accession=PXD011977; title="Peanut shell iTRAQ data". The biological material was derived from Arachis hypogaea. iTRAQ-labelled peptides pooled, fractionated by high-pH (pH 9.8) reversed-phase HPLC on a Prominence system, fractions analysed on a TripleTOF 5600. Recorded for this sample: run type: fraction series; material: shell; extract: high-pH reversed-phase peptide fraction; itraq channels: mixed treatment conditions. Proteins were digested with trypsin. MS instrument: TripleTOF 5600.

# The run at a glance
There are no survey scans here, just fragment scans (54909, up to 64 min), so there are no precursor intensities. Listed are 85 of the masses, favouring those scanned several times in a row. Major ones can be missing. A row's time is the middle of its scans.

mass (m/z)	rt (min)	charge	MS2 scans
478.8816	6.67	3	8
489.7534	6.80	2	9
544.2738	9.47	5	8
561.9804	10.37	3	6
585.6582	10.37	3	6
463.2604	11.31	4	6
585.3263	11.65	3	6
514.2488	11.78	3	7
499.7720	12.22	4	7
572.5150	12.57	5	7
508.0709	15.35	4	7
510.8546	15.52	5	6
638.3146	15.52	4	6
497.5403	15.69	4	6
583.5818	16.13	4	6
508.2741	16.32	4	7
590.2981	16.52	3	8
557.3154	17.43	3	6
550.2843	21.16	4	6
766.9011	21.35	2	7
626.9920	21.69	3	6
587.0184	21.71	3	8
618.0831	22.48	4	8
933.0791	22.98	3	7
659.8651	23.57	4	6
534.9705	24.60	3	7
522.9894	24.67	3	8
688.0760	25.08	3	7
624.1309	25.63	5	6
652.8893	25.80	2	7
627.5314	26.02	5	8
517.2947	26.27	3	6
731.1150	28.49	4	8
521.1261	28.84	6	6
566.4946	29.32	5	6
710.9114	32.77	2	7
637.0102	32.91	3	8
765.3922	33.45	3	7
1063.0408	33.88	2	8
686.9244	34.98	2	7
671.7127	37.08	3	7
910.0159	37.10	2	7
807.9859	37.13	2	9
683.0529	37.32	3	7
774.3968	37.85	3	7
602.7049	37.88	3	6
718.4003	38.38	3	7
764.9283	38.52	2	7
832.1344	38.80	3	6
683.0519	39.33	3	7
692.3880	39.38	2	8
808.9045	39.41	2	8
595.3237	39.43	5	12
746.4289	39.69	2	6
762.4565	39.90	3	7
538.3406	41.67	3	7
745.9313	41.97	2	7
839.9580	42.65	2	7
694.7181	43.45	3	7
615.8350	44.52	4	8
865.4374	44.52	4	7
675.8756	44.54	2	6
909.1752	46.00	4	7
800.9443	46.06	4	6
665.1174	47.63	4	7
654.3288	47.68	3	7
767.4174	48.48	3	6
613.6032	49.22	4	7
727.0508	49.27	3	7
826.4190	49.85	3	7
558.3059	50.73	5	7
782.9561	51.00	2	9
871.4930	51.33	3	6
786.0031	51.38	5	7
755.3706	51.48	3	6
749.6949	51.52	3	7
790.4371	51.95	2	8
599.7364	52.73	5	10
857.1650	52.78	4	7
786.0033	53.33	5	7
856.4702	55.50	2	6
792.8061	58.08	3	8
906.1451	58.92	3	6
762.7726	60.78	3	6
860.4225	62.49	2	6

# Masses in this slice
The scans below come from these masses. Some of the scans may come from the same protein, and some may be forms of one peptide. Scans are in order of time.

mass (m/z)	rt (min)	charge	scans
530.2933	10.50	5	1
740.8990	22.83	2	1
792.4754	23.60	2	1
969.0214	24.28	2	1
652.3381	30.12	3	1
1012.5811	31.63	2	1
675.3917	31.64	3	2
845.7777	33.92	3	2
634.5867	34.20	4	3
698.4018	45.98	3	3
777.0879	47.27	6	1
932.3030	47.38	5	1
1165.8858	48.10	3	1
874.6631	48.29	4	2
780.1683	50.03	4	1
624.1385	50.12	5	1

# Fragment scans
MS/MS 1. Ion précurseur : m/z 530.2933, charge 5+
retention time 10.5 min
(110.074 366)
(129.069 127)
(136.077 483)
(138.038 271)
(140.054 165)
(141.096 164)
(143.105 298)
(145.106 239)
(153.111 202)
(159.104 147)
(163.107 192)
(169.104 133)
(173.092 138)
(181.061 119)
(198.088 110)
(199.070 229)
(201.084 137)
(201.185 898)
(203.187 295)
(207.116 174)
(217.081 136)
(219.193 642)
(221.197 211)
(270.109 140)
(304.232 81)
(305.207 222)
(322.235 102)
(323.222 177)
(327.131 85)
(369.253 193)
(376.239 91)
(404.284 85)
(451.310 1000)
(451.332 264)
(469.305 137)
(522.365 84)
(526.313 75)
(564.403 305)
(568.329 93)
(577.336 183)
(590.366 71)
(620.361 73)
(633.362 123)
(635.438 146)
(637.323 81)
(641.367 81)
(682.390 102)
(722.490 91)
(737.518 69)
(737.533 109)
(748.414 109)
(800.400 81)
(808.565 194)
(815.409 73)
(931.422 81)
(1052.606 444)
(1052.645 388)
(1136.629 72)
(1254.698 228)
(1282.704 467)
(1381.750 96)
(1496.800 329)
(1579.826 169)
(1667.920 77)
Leading candidate: [+304.2054]-K[+304.2054]AEDTEVDTAEQSAIK[+304.2054] 99%
From: AP-2 complex subunit alpha (Ahy_A08g039418, A0A445BW90)
Peak annotations: b1²⁺ 369.25, y1 451.31, b3²⁺ 469.31, y2 564.40, b5-H2O²⁺ 568.33, b5²⁺ 577.34, y3 635.44, b7-H2O²⁺ 682.39, b1 737.52, b2 808.57, b4 1052.61, b5-NH3 1136.63, b6 1282.70, b8 1496.80, b9-H2O 1579.83

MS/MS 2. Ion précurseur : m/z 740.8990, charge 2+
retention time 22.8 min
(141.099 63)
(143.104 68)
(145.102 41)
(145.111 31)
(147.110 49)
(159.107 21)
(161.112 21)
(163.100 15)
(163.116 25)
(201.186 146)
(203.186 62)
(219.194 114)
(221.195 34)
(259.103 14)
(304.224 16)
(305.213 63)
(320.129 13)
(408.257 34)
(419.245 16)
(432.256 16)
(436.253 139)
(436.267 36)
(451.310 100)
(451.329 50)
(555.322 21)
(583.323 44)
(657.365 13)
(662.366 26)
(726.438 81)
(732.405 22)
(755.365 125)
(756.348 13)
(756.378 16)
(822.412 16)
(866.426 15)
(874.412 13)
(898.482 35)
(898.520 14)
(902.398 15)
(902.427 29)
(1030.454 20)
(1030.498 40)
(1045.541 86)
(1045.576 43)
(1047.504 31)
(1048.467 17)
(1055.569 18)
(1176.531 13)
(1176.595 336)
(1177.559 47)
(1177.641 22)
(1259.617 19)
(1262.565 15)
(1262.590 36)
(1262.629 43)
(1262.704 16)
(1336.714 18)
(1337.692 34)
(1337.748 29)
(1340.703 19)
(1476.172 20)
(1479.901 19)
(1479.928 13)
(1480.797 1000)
Leading candidate: [+304.2054]-MFGDFQK[+304.2054] 98%
From: transketolase (Ahy_B09g099515, A0A444XUY6)
Peak annotations: whole tag 305.21, a1 408.26, b1 436.25, y1 451.31, a2 555.32, b2 583.32, y3 726.44, p-NH3²⁺ 732.41, b4 755.37, y5 898.48, b5 902.43, b6 1030.50, y6 1045.58, p 1480.80

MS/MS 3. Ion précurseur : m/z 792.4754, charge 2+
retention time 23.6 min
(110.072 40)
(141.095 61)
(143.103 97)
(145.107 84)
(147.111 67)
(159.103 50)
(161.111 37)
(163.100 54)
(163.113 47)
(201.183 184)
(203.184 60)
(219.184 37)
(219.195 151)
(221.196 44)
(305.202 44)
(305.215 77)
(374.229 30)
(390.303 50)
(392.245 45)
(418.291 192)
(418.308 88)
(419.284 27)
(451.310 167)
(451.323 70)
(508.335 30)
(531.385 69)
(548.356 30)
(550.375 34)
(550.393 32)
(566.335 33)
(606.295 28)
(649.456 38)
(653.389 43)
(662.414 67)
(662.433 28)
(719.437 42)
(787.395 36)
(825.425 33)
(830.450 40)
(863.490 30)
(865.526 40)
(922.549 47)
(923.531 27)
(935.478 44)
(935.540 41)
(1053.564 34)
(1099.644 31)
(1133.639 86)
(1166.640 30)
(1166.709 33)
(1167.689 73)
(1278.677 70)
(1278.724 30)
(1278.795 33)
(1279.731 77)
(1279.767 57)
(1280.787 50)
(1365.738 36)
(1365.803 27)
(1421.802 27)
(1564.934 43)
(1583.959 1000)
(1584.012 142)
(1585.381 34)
Leading candidate: [+304.2054]-ILMGTDVVK[+304.2054] 99%
From: AP-2 complex subunit alpha (Ahy_A08g039418, A0A445BW90)
Peak annotations: y4-NH3²⁺ 374.23, a1 390.30, b1 418.29, y1 451.32, b2 531.39, y2 550.39, y3 649.46, b3 662.41, b4 719.44, y5 865.53, y6 922.55, b8 1133.64, p 1583.96

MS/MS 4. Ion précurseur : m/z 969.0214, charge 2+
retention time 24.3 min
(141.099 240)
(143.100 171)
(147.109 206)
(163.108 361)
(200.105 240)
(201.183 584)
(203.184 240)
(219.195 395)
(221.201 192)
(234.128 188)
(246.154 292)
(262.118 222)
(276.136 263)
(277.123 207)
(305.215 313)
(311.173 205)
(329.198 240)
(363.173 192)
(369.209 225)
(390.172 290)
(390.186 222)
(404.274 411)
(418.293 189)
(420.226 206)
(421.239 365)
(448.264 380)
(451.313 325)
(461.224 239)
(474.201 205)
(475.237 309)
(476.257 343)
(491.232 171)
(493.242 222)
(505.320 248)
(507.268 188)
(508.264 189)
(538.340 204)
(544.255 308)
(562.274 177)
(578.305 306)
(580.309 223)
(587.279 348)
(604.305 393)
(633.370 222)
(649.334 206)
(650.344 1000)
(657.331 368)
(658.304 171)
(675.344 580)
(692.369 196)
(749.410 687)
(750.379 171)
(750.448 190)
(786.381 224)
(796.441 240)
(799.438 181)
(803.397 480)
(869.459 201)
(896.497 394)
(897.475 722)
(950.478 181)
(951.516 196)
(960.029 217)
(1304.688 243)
Leading candidate: [+304.2054]-VTQYVQDNFSK[+304.2054] 90%
From: Serine aminopeptidase S33 domain-containing protein (Ahy_B01g055019, A0A445AUW9)
Peak annotations: b1 404.27, y1 451.31, b2 505.32, y2 538.34, b3 633.37, b4 796.44, y4 799.44, p-H2O²⁺ 960.03

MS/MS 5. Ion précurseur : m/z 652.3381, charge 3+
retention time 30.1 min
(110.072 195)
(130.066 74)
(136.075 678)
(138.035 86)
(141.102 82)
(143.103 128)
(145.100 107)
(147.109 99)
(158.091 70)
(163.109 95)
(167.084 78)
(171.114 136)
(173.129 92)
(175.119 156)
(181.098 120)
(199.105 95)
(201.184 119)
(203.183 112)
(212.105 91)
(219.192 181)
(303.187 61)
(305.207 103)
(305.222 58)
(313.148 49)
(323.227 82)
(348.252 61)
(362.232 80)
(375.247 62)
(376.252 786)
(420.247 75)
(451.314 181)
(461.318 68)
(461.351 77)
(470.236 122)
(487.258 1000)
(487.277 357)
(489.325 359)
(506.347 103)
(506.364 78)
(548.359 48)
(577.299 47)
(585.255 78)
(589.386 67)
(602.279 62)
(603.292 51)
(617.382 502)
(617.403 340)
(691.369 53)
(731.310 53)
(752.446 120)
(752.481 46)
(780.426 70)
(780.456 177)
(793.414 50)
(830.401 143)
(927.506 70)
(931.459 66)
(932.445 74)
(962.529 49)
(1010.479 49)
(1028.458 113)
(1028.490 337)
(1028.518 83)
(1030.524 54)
Leading candidate: [+304.2054]-ALQYFPTVEDPNTR 99%
From: AP-2 complex subunit alpha (Ahy_A08g039418, A0A445BW90)
Peak annotations: imm(Y) 136.08, y1-NH3 158.09, y1 175.12, int(PT) 199.11, int(PNT) 313.15, a1 348.25, b1 376.25, y4-NH3 470.24, y4 487.26, b2 489.33, y5-NH3 585.26, a3 589.39, y5 602.28, b3 617.38, b4 780.46, y7 830.40, b5 927.51, y8 931.46, y9-H2O 1010.48, y9 1028.49

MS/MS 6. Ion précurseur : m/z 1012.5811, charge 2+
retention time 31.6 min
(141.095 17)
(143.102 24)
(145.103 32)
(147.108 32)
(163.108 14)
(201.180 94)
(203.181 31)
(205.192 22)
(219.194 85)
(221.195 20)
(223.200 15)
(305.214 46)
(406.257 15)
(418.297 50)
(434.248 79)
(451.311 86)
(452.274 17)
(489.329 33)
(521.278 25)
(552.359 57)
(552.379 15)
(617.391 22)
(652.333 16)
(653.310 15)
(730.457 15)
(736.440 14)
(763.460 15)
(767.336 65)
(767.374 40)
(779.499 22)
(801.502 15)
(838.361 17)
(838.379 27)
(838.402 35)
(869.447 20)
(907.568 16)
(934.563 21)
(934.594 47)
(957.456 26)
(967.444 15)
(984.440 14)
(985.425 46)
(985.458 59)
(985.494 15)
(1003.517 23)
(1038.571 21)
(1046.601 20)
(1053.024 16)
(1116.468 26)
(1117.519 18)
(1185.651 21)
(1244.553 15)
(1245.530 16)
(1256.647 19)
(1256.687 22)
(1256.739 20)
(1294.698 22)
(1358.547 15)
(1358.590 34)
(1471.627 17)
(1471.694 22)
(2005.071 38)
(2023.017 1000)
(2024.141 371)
Leading candidate: [+304.2054]-LAQLAGTSIEGVEK[+304.2054] 90%
From: a variant or close relative of transketolase (Ahy_B09g099515, A0A444XUY6)
Peak annotations: b1 418.30, y1 451.31, b2 489.33, b3 617.39, b4 730.46, y4 736.44, b5 801.50, b8 1046.60, y10 1294.70
Probably mixed in: [+304.2054]-ESMDAFMQNITK[+304.2054]/2 at m/z 1012.01, with b2 521.28, y2 552.36, b5 838.38, y6 1038.57, y7 1185.65, y8 1256.69, b9 1358.59

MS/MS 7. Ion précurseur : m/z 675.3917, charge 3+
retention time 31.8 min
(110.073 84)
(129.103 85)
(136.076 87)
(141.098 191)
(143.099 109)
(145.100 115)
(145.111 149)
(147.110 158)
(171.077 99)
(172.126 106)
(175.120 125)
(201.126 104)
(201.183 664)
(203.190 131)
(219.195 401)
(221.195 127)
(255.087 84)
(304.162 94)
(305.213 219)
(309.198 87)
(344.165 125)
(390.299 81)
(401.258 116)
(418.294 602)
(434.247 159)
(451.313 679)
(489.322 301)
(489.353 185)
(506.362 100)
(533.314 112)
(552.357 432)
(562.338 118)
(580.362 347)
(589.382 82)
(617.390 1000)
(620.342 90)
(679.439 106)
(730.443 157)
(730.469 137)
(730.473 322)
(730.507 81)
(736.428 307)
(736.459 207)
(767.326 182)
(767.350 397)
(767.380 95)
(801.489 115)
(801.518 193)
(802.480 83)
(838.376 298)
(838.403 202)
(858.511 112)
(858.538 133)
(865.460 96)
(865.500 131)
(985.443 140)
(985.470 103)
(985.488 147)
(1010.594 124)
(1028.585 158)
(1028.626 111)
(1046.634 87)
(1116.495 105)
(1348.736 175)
Same neutral mass as scan 6, in a different charge state and at about the same time. Recurring here: scan 6's b1, b3, b4, b5 and y1.
Leading candidate: [+304.2054]-LAQLAGTSIEGVEK[+304.2054] 99%
From: a variant or close relative of transketolase (Ahy_B09g099515, A0A444XUY6)
Peak annotations: whole tag 305.21, a1 390.30, b1 418.29, y1 451.31, y7²⁺ 533.31, y2 580.36, b3 617.39, y3 679.44, b4 730.47, y4 736.46, b5 801.52, b6 858.54, y5 865.50, b8-H2O 1028.59, b8 1046.63

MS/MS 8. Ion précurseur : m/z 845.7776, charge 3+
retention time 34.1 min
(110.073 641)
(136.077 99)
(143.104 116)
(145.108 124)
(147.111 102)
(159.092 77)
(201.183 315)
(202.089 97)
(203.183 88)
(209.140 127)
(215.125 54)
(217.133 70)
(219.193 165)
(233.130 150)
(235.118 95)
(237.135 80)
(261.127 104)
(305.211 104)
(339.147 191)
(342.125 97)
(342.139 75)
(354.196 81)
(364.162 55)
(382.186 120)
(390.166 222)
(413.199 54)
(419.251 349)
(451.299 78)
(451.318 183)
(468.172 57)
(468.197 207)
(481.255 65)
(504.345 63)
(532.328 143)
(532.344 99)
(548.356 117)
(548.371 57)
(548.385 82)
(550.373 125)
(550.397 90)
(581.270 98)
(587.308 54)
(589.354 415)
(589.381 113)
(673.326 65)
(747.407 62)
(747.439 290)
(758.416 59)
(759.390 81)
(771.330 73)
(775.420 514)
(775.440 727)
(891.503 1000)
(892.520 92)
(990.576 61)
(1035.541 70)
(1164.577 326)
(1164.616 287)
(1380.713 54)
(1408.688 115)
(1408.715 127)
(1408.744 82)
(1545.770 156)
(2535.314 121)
Leading candidate: [+304.2054]-NLGWPYEPFHVPEDVK[+304.2054] 99%
From: transketolase (Ahy_B09g099515, A0A444XUY6)
Peak annotations: imm(H) 110.07, imm(Y) 136.08, imm(W) 159.09, int(HV-CO) 209.14, int(HV) 237.14, whole tag 305.21, int(PFH) 382.19, int(PYE) 390.17, b1 419.25, y1 451.32, int(PFHV) 481.26, a2 504.35, b2 532.34, y2 550.40, b3 589.35, a4 747.44, b4-NH3 758.42, b4 775.44, y5 891.50, y6 990.58, b6 1035.54, b7 1164.62, a9 1380.71, b9 1408.72, b10 1545.77

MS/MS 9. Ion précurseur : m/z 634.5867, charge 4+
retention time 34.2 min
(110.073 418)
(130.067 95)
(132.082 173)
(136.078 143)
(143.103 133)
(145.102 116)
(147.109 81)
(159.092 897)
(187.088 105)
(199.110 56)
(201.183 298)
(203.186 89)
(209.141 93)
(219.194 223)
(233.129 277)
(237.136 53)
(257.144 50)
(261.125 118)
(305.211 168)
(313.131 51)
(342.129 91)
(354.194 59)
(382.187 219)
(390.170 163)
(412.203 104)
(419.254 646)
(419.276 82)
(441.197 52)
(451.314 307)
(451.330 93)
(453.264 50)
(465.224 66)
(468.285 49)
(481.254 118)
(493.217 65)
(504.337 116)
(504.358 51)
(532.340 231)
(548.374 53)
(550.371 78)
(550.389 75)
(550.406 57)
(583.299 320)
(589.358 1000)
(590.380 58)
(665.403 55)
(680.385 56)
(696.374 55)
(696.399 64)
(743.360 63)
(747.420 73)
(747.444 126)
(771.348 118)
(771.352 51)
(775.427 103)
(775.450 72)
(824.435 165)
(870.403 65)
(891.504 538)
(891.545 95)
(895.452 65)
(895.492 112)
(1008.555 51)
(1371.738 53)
The same neutral mass as scan 8, in a different charge state and at about the same time. Shared peaks include scan 8's b1, b2, b3, b4, y1, y2 and y5.
Leading candidate: [+304.2054]-NLGWPYEPFHVPEDVK[+304.2054] 99%
From: transketolase (Ahy_B09g099515, A0A444XUY6)
Peak annotations: imm(H) 110.07, imm(Y) 136.08, imm(W) 159.09, int(HV) 237.14, whole tag 305.21, int(PED) 342.13, int(PFH) 382.19, b1 419.25, int(VPED) 441.20, y1 451.31, int(PFHV) 481.25, a2 504.34, b2 532.34, y2 550.39, b3 589.36, y3 665.40, a4 747.44, b4 775.45, y5 891.50, y9 1371.74

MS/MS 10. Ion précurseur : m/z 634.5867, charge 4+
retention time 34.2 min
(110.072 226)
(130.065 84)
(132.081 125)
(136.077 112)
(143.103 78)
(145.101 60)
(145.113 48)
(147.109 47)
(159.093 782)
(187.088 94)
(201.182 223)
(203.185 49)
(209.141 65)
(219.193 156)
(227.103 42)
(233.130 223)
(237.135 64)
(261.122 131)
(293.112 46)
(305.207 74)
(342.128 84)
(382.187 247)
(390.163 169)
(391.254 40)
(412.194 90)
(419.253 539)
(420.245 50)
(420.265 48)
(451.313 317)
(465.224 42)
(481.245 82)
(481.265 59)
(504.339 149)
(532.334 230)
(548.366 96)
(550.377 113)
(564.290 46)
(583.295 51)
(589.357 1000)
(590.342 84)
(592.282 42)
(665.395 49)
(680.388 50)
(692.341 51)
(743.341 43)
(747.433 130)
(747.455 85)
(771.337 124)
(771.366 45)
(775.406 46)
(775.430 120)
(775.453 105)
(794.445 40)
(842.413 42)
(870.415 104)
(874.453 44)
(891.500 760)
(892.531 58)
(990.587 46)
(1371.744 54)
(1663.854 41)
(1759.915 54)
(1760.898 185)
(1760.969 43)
Same precursor as scan 9 and at about the same time. The peaks in common include that scan's b1, b2, b3, y1, y2, y3, y5 and y9.
Leading candidate: [+304.2054]-NLGWPYEPFHVPEDVK[+304.2054] 99%
From: transketolase (Ahy_B09g099515, A0A444XUY6)
Peak annotations: imm(H) 110.07, imm(Y) 136.08, imm(W) 159.09, int(PY) 261.12, int(YE) 293.11, whole tag 305.21, int(PED) 342.13, int(PYE) 390.16, a1 391.25, b1 419.25, y1 451.31, a2 504.34, b2 532.33, y2 550.38, b3 589.36, y3 665.40, a4 747.43, int(PYEPFH) 771.34, b4 775.43, y4 794.45, y5 891.50, y9 1371.74, y11 1663.85, y12 1760.90

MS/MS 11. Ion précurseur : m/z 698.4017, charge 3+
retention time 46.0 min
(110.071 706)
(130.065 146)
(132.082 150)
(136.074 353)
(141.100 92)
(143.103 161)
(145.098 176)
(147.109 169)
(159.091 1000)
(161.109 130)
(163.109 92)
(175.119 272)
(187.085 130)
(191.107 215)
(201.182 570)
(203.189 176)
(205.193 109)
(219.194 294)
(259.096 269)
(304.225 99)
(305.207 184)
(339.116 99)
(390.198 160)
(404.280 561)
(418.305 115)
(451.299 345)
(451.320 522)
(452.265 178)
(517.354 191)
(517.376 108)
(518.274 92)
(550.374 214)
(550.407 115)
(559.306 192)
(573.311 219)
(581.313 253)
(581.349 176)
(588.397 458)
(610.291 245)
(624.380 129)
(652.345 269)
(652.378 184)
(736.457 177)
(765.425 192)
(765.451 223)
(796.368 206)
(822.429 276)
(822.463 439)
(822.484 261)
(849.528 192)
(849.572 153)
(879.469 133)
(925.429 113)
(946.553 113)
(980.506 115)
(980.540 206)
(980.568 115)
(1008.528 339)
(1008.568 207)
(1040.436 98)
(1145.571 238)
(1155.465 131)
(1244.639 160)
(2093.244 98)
Leading candidate: [+304.2054]-FEALGWHVIWVK[+304.2054] 99%
From: transketolase (Ahy_B09g099515, A0A444XUY6)
Peak annotations: imm(H) 110.07, imm(W) 159.09, y1 451.32, b7²⁺ 573.31, b2 581.31, y3 736.46, b4 765.45, b5 822.46, a6 980.54, b6 1008.53

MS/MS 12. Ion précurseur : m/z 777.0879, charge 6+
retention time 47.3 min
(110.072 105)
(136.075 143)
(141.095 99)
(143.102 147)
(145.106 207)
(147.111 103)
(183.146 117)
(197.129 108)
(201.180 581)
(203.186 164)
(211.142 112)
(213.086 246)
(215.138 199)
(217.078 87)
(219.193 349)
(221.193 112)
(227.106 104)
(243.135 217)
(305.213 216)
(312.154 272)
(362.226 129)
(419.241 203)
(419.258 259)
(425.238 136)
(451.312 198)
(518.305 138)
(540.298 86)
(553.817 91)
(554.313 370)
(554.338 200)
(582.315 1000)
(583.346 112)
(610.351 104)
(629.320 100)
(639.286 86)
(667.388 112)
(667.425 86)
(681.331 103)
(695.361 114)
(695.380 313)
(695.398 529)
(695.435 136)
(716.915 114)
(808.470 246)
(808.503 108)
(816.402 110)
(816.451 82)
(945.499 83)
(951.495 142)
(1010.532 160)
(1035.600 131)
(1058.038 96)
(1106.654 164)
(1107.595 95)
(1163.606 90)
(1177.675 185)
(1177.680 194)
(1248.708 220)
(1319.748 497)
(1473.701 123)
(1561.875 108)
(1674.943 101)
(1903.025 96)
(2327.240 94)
Leading candidate: [+304.2054]-GGYIISDNSSGNK[+304.2054]PDVILIGTGSELEIAAAAGEEIRK[+304.2054] 45%; or [+304.2054]-GGYIISDNSSGNK[+304.2054]PDVILIGTGSELEIAAAAGEELRK[+304.2054] 45%
The I/L forms fit the peaks equally well.
From: transketolase (Ahy_B09g099515, A0A444XUY6)
Peak annotations, taking the likeliest candidate: imm(Y) 136.08, int(PD) 213.09, int(SE) 217.08, int(PDV) 312.15, b1 362.23, b2 419.26, int(PDVI) 425.24, y1 451.31, y6²⁺ 518.31, y7²⁺ 553.82, a3 554.31, b3 582.32, b4 695.40, y11²⁺ 716.92, b5 808.47, b13²⁺ 951.50, b7 1010.53, y6 1035.60, y7 1106.65, b17²⁺ 1163.61, y8 1177.68, y9 1248.71, y10 1319.75, y12 1561.88, y13 1674.94

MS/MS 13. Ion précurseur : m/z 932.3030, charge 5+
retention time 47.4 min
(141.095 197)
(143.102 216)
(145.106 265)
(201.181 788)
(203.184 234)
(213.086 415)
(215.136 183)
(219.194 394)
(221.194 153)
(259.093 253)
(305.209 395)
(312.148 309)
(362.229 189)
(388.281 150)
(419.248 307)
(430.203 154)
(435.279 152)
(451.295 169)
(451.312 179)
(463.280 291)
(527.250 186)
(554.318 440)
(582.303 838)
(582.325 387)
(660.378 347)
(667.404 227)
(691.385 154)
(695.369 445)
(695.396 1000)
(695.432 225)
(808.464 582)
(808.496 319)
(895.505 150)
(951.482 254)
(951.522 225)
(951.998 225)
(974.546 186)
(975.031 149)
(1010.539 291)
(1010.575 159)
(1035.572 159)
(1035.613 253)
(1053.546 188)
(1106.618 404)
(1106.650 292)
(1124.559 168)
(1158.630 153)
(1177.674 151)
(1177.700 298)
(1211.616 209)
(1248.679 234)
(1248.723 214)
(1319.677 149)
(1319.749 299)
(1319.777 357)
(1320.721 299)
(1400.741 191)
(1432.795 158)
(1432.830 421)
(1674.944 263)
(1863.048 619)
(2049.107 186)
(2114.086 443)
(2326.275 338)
Leading candidate: [+304.2054]-GGYIISDNSSGNK[+304.2054]PDVILIGTGSELEIAAAAGEEIRK[+304.2054] 50%; or [+304.2054]-GGYIISDNSSGNK[+304.2054]PDVILIGTGSELEIAAAAGEELRK[+304.2054] 50%
The I/L forms fit the peaks equally well.
From: transketolase (Ahy_B09g099515, A0A444XUY6)
Peak annotations, taking the likeliest candidate: whole tag 305.21, b1 362.23, b2 419.25, y1 451.31, a3 554.32, b3 582.33, y10²⁺ 660.38, a4 667.40, b4 695.40, b5 808.50, b6 895.51, b13²⁺ 951.52, y16²⁺ 974.55, b7 1010.54, y6 1035.61, y18²⁺ 1053.55, y7 1106.65, y8 1177.67, b9 1211.62, y9 1248.72, y10 1319.75, y36³⁺ 1432.80, y11 1432.83, y13 1674.94, y17 2049.11, b15 2114.09, b17 2326.28

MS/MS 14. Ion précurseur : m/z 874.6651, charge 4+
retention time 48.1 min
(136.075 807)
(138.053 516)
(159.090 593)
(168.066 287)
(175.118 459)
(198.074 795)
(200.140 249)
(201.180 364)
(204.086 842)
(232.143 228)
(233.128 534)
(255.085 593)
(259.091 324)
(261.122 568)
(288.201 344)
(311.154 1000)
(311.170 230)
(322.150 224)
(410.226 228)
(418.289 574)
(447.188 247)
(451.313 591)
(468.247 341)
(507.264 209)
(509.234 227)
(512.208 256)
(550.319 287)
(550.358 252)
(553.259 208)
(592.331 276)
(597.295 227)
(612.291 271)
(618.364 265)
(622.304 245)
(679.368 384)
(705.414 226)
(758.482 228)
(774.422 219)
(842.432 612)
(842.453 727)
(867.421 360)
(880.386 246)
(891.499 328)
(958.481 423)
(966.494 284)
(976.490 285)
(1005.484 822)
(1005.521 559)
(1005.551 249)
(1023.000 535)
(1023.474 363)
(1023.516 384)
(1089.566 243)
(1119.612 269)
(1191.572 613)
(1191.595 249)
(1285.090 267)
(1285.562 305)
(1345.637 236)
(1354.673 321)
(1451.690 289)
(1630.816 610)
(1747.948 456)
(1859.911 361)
Leading candidate: [+304.2054]-LAESSVLDTHSGEIDGEPYWYYEYLVR 99%
From: PsbP C-terminal domain-containing protein (Ahy_A08g040791, A0A445C0E1)
Peak annotations: imm(Y) 136.08, imm(W) 159.09, y1 175.12, b1 418.29, int(GEPY) 447.19, b3 618.36, y5 679.37, b4 705.41, b5-H2O 774.42, y6 842.43, b6 891.50, b16²⁺ 958.48, y7 1005.52, b17²⁺ 1023.00, b8 1119.61, y8 1191.57, y9 1354.67, y10 1451.69, b13 1630.82

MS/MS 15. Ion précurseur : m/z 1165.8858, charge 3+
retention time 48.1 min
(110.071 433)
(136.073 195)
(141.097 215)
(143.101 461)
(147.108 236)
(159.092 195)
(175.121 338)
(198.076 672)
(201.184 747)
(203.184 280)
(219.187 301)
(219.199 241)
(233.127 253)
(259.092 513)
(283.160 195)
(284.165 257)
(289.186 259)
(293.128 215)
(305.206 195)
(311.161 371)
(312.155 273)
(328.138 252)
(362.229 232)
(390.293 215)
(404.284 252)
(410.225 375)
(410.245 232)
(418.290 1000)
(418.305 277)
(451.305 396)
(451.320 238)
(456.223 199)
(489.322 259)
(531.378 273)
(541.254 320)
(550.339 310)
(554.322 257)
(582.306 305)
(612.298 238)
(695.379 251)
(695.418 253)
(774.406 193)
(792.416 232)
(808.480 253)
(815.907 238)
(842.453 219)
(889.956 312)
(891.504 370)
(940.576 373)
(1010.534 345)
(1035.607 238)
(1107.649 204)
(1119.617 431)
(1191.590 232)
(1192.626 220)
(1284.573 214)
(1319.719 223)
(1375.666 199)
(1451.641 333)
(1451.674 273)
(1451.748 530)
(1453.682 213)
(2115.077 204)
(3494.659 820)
Same neutral mass as scan 14, in a different charge state and at about the same time. Shared peaks include scan 14's b1, b6, b8, y1, y8 and y10.
Leading candidate: [+304.2054]-LAESSVLDTHSGEIDGEPYWYYEYLVR 90%
From: PsbP C-terminal domain-containing protein (Ahy_A08g040791, A0A445C0E1)
Peak annotations: imm(H) 110.07, imm(W) 159.09, y1 175.12, b1 418.29, y4 550.34, b13²⁺ 815.91, y6 842.45, b6 891.50, b8 1119.62, y8 1191.59, y10 1451.67

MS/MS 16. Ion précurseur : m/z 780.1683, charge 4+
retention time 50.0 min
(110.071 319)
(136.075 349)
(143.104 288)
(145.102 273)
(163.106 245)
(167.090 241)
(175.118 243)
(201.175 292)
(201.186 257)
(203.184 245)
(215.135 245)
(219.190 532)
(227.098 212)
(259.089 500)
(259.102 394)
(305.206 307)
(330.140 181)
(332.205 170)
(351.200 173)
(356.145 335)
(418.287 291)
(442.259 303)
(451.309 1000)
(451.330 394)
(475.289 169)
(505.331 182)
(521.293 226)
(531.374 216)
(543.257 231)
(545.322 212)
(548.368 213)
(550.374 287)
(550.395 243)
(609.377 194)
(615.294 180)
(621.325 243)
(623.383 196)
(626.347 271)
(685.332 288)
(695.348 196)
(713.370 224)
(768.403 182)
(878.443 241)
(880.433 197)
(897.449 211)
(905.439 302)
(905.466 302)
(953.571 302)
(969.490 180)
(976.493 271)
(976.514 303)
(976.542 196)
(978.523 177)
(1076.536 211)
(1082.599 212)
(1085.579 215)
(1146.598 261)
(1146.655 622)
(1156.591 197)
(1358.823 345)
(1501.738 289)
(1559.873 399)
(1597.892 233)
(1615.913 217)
Leading candidate: [+304.2054]-HILNLGHGVLVGTPEEAVAHFFEVAR via the M+1 peak 85%; or something unlisted 15%
From: Uroporphyrinogen decarboxylase (Ahy_A07g037247, A0A445CI62)
Peak annotations: imm(H) 110.07, y1 175.12, b7²⁺ 545.32, y5 621.33, b9²⁺ 623.38, y6 768.40, y7 905.47, y8 976.49, y10 1146.60, b8 1146.66, b10 1358.82, y13 1501.74

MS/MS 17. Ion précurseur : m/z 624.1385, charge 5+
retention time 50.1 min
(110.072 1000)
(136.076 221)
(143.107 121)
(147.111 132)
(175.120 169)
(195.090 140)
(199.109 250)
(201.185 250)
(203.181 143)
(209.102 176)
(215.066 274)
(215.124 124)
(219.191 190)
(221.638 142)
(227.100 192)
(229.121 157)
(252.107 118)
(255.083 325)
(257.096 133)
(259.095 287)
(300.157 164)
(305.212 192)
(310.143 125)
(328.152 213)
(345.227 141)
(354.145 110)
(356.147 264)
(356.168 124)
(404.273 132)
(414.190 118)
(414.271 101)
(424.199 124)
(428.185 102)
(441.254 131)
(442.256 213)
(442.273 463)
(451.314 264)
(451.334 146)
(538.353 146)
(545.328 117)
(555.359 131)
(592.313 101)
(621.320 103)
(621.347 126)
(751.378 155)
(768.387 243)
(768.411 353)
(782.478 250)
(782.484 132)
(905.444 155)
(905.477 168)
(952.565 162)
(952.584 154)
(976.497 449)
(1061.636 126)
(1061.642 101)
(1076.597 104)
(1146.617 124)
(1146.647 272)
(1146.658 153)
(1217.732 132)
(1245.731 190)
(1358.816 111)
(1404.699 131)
Leading candidate: [+304.2054]-HILNLGHGVLVGTPEEAVAHFFEVAR 99%
From: Uroporphyrinogen decarboxylase (Ahy_A07g037247, A0A445CI62)
Peak annotations: imm(H) 110.07, y1 175.12, b1²⁺ 221.64, y4-NH3²⁺ 229.12, int(EAV) 300.16, whole tag 305.21, int(TPE-H2O) 310.14, int(TPE) 328.15, y3 345.23, int(PEE) 356.15, a1 414.27, b1 442.27, b7²⁺ 545.33, b2 555.36, y5 621.35, y13²⁺ 751.38, y6 768.41, b4 782.48, y7 905.48, b6 952.58, y8 976.50, y10 1146.62, b8 1146.66, b9 1245.73, b10 1358.82, y12 1404.70

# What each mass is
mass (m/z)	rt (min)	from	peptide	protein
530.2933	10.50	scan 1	[+304.2054]-K[+304.2054]AEDTEVDTAEQSAIK[+304.2054]	AP-2 complex subunit alpha (A0A445BW90)
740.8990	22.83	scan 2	[+304.2054]-MFGDFQK[+304.2054]	transketolase (A0A444XUY6)
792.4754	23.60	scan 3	[+304.2054]-ILMGTDVVK[+304.2054]	AP-2 complex subunit alpha (A0A445BW90)
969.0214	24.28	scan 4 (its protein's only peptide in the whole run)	[+304.2054]-VTQYVQDNFSK[+304.2054]	Serine aminopeptidase S33 domain-containing protein (A0A445AUW9) (rests on one peptide)
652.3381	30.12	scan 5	[+304.2054]-ALQYFPTVEDPNTR	AP-2 complex subunit alpha (A0A445BW90)
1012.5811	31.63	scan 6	[+304.2054]-LAQLAGTSIEGVEK[+304.2054]	a variant or close relative of transketolase (A0A444XUY6)
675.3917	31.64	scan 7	[+304.2054]-LAQLAGTSIEGVEK[+304.2054]	a variant or close relative of transketolase (A0A444XUY6)
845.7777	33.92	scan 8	[+304.2054]-NLGWPYEPFHVPEDVK[+304.2054]	transketolase (A0A444XUY6)
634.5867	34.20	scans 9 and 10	[+304.2054]-NLGWPYEPFHVPEDVK[+304.2054]	transketolase (A0A444XUY6)
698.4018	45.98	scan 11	[+304.2054]-FEALGWHVIWVK[+304.2054]	transketolase (A0A444XUY6)
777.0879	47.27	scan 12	[+304.2054]-GGYIISDNSSGNK[+304.2054]PDVILIGTGSELEIAAAAGEEIRK[+304.2054] (I or L uncertain)	transketolase (A0A444XUY6)
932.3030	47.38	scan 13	[+304.2054]-GGYIISDNSSGNK[+304.2054]PDVILIGTGSELEIAAAAGEEIRK[+304.2054] (I or L uncertain)	transketolase (A0A444XUY6)
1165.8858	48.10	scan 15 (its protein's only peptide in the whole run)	[+304.2054]-LAESSVLDTHSGEIDGEPYWYYEYLVR	PsbP C-terminal domain-containing protein (A0A445C0E1) (rests on one peptide)
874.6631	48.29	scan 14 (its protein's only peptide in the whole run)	[+304.2054]-LAESSVLDTHSGEIDGEPYWYYEYLVR	PsbP C-terminal domain-containing protein (A0A445C0E1) (rests on one peptide)
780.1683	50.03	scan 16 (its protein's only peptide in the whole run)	[+304.2054]-HILNLGHGVLVGTPEEAVAHFFEVAR via the M+1 peak	Uroporphyrinogen decarboxylase (A0A445CI62) (rests on one peptide)
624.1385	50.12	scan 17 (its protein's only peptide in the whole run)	[+304.2054]-HILNLGHGVLVGTPEEAVAHFFEVAR	Uroporphyrinogen decarboxylase (A0A445CI62) (rests on one peptide)

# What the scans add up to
- Scans 1, 3 and 5: 3 peptides of AP-2 complex subunit alpha (Ahy_A08g039418, A0A445BW90). These scans cover residues 259-272, 282-290 and 606-621 of its 1023 residues.
- Scans 2, 6, 7, 8, 9, 10, 11, 12 and 13: 5 peptides of transketolase (Ahy_B09g099515, A0A444XUY6) or of its close relatives.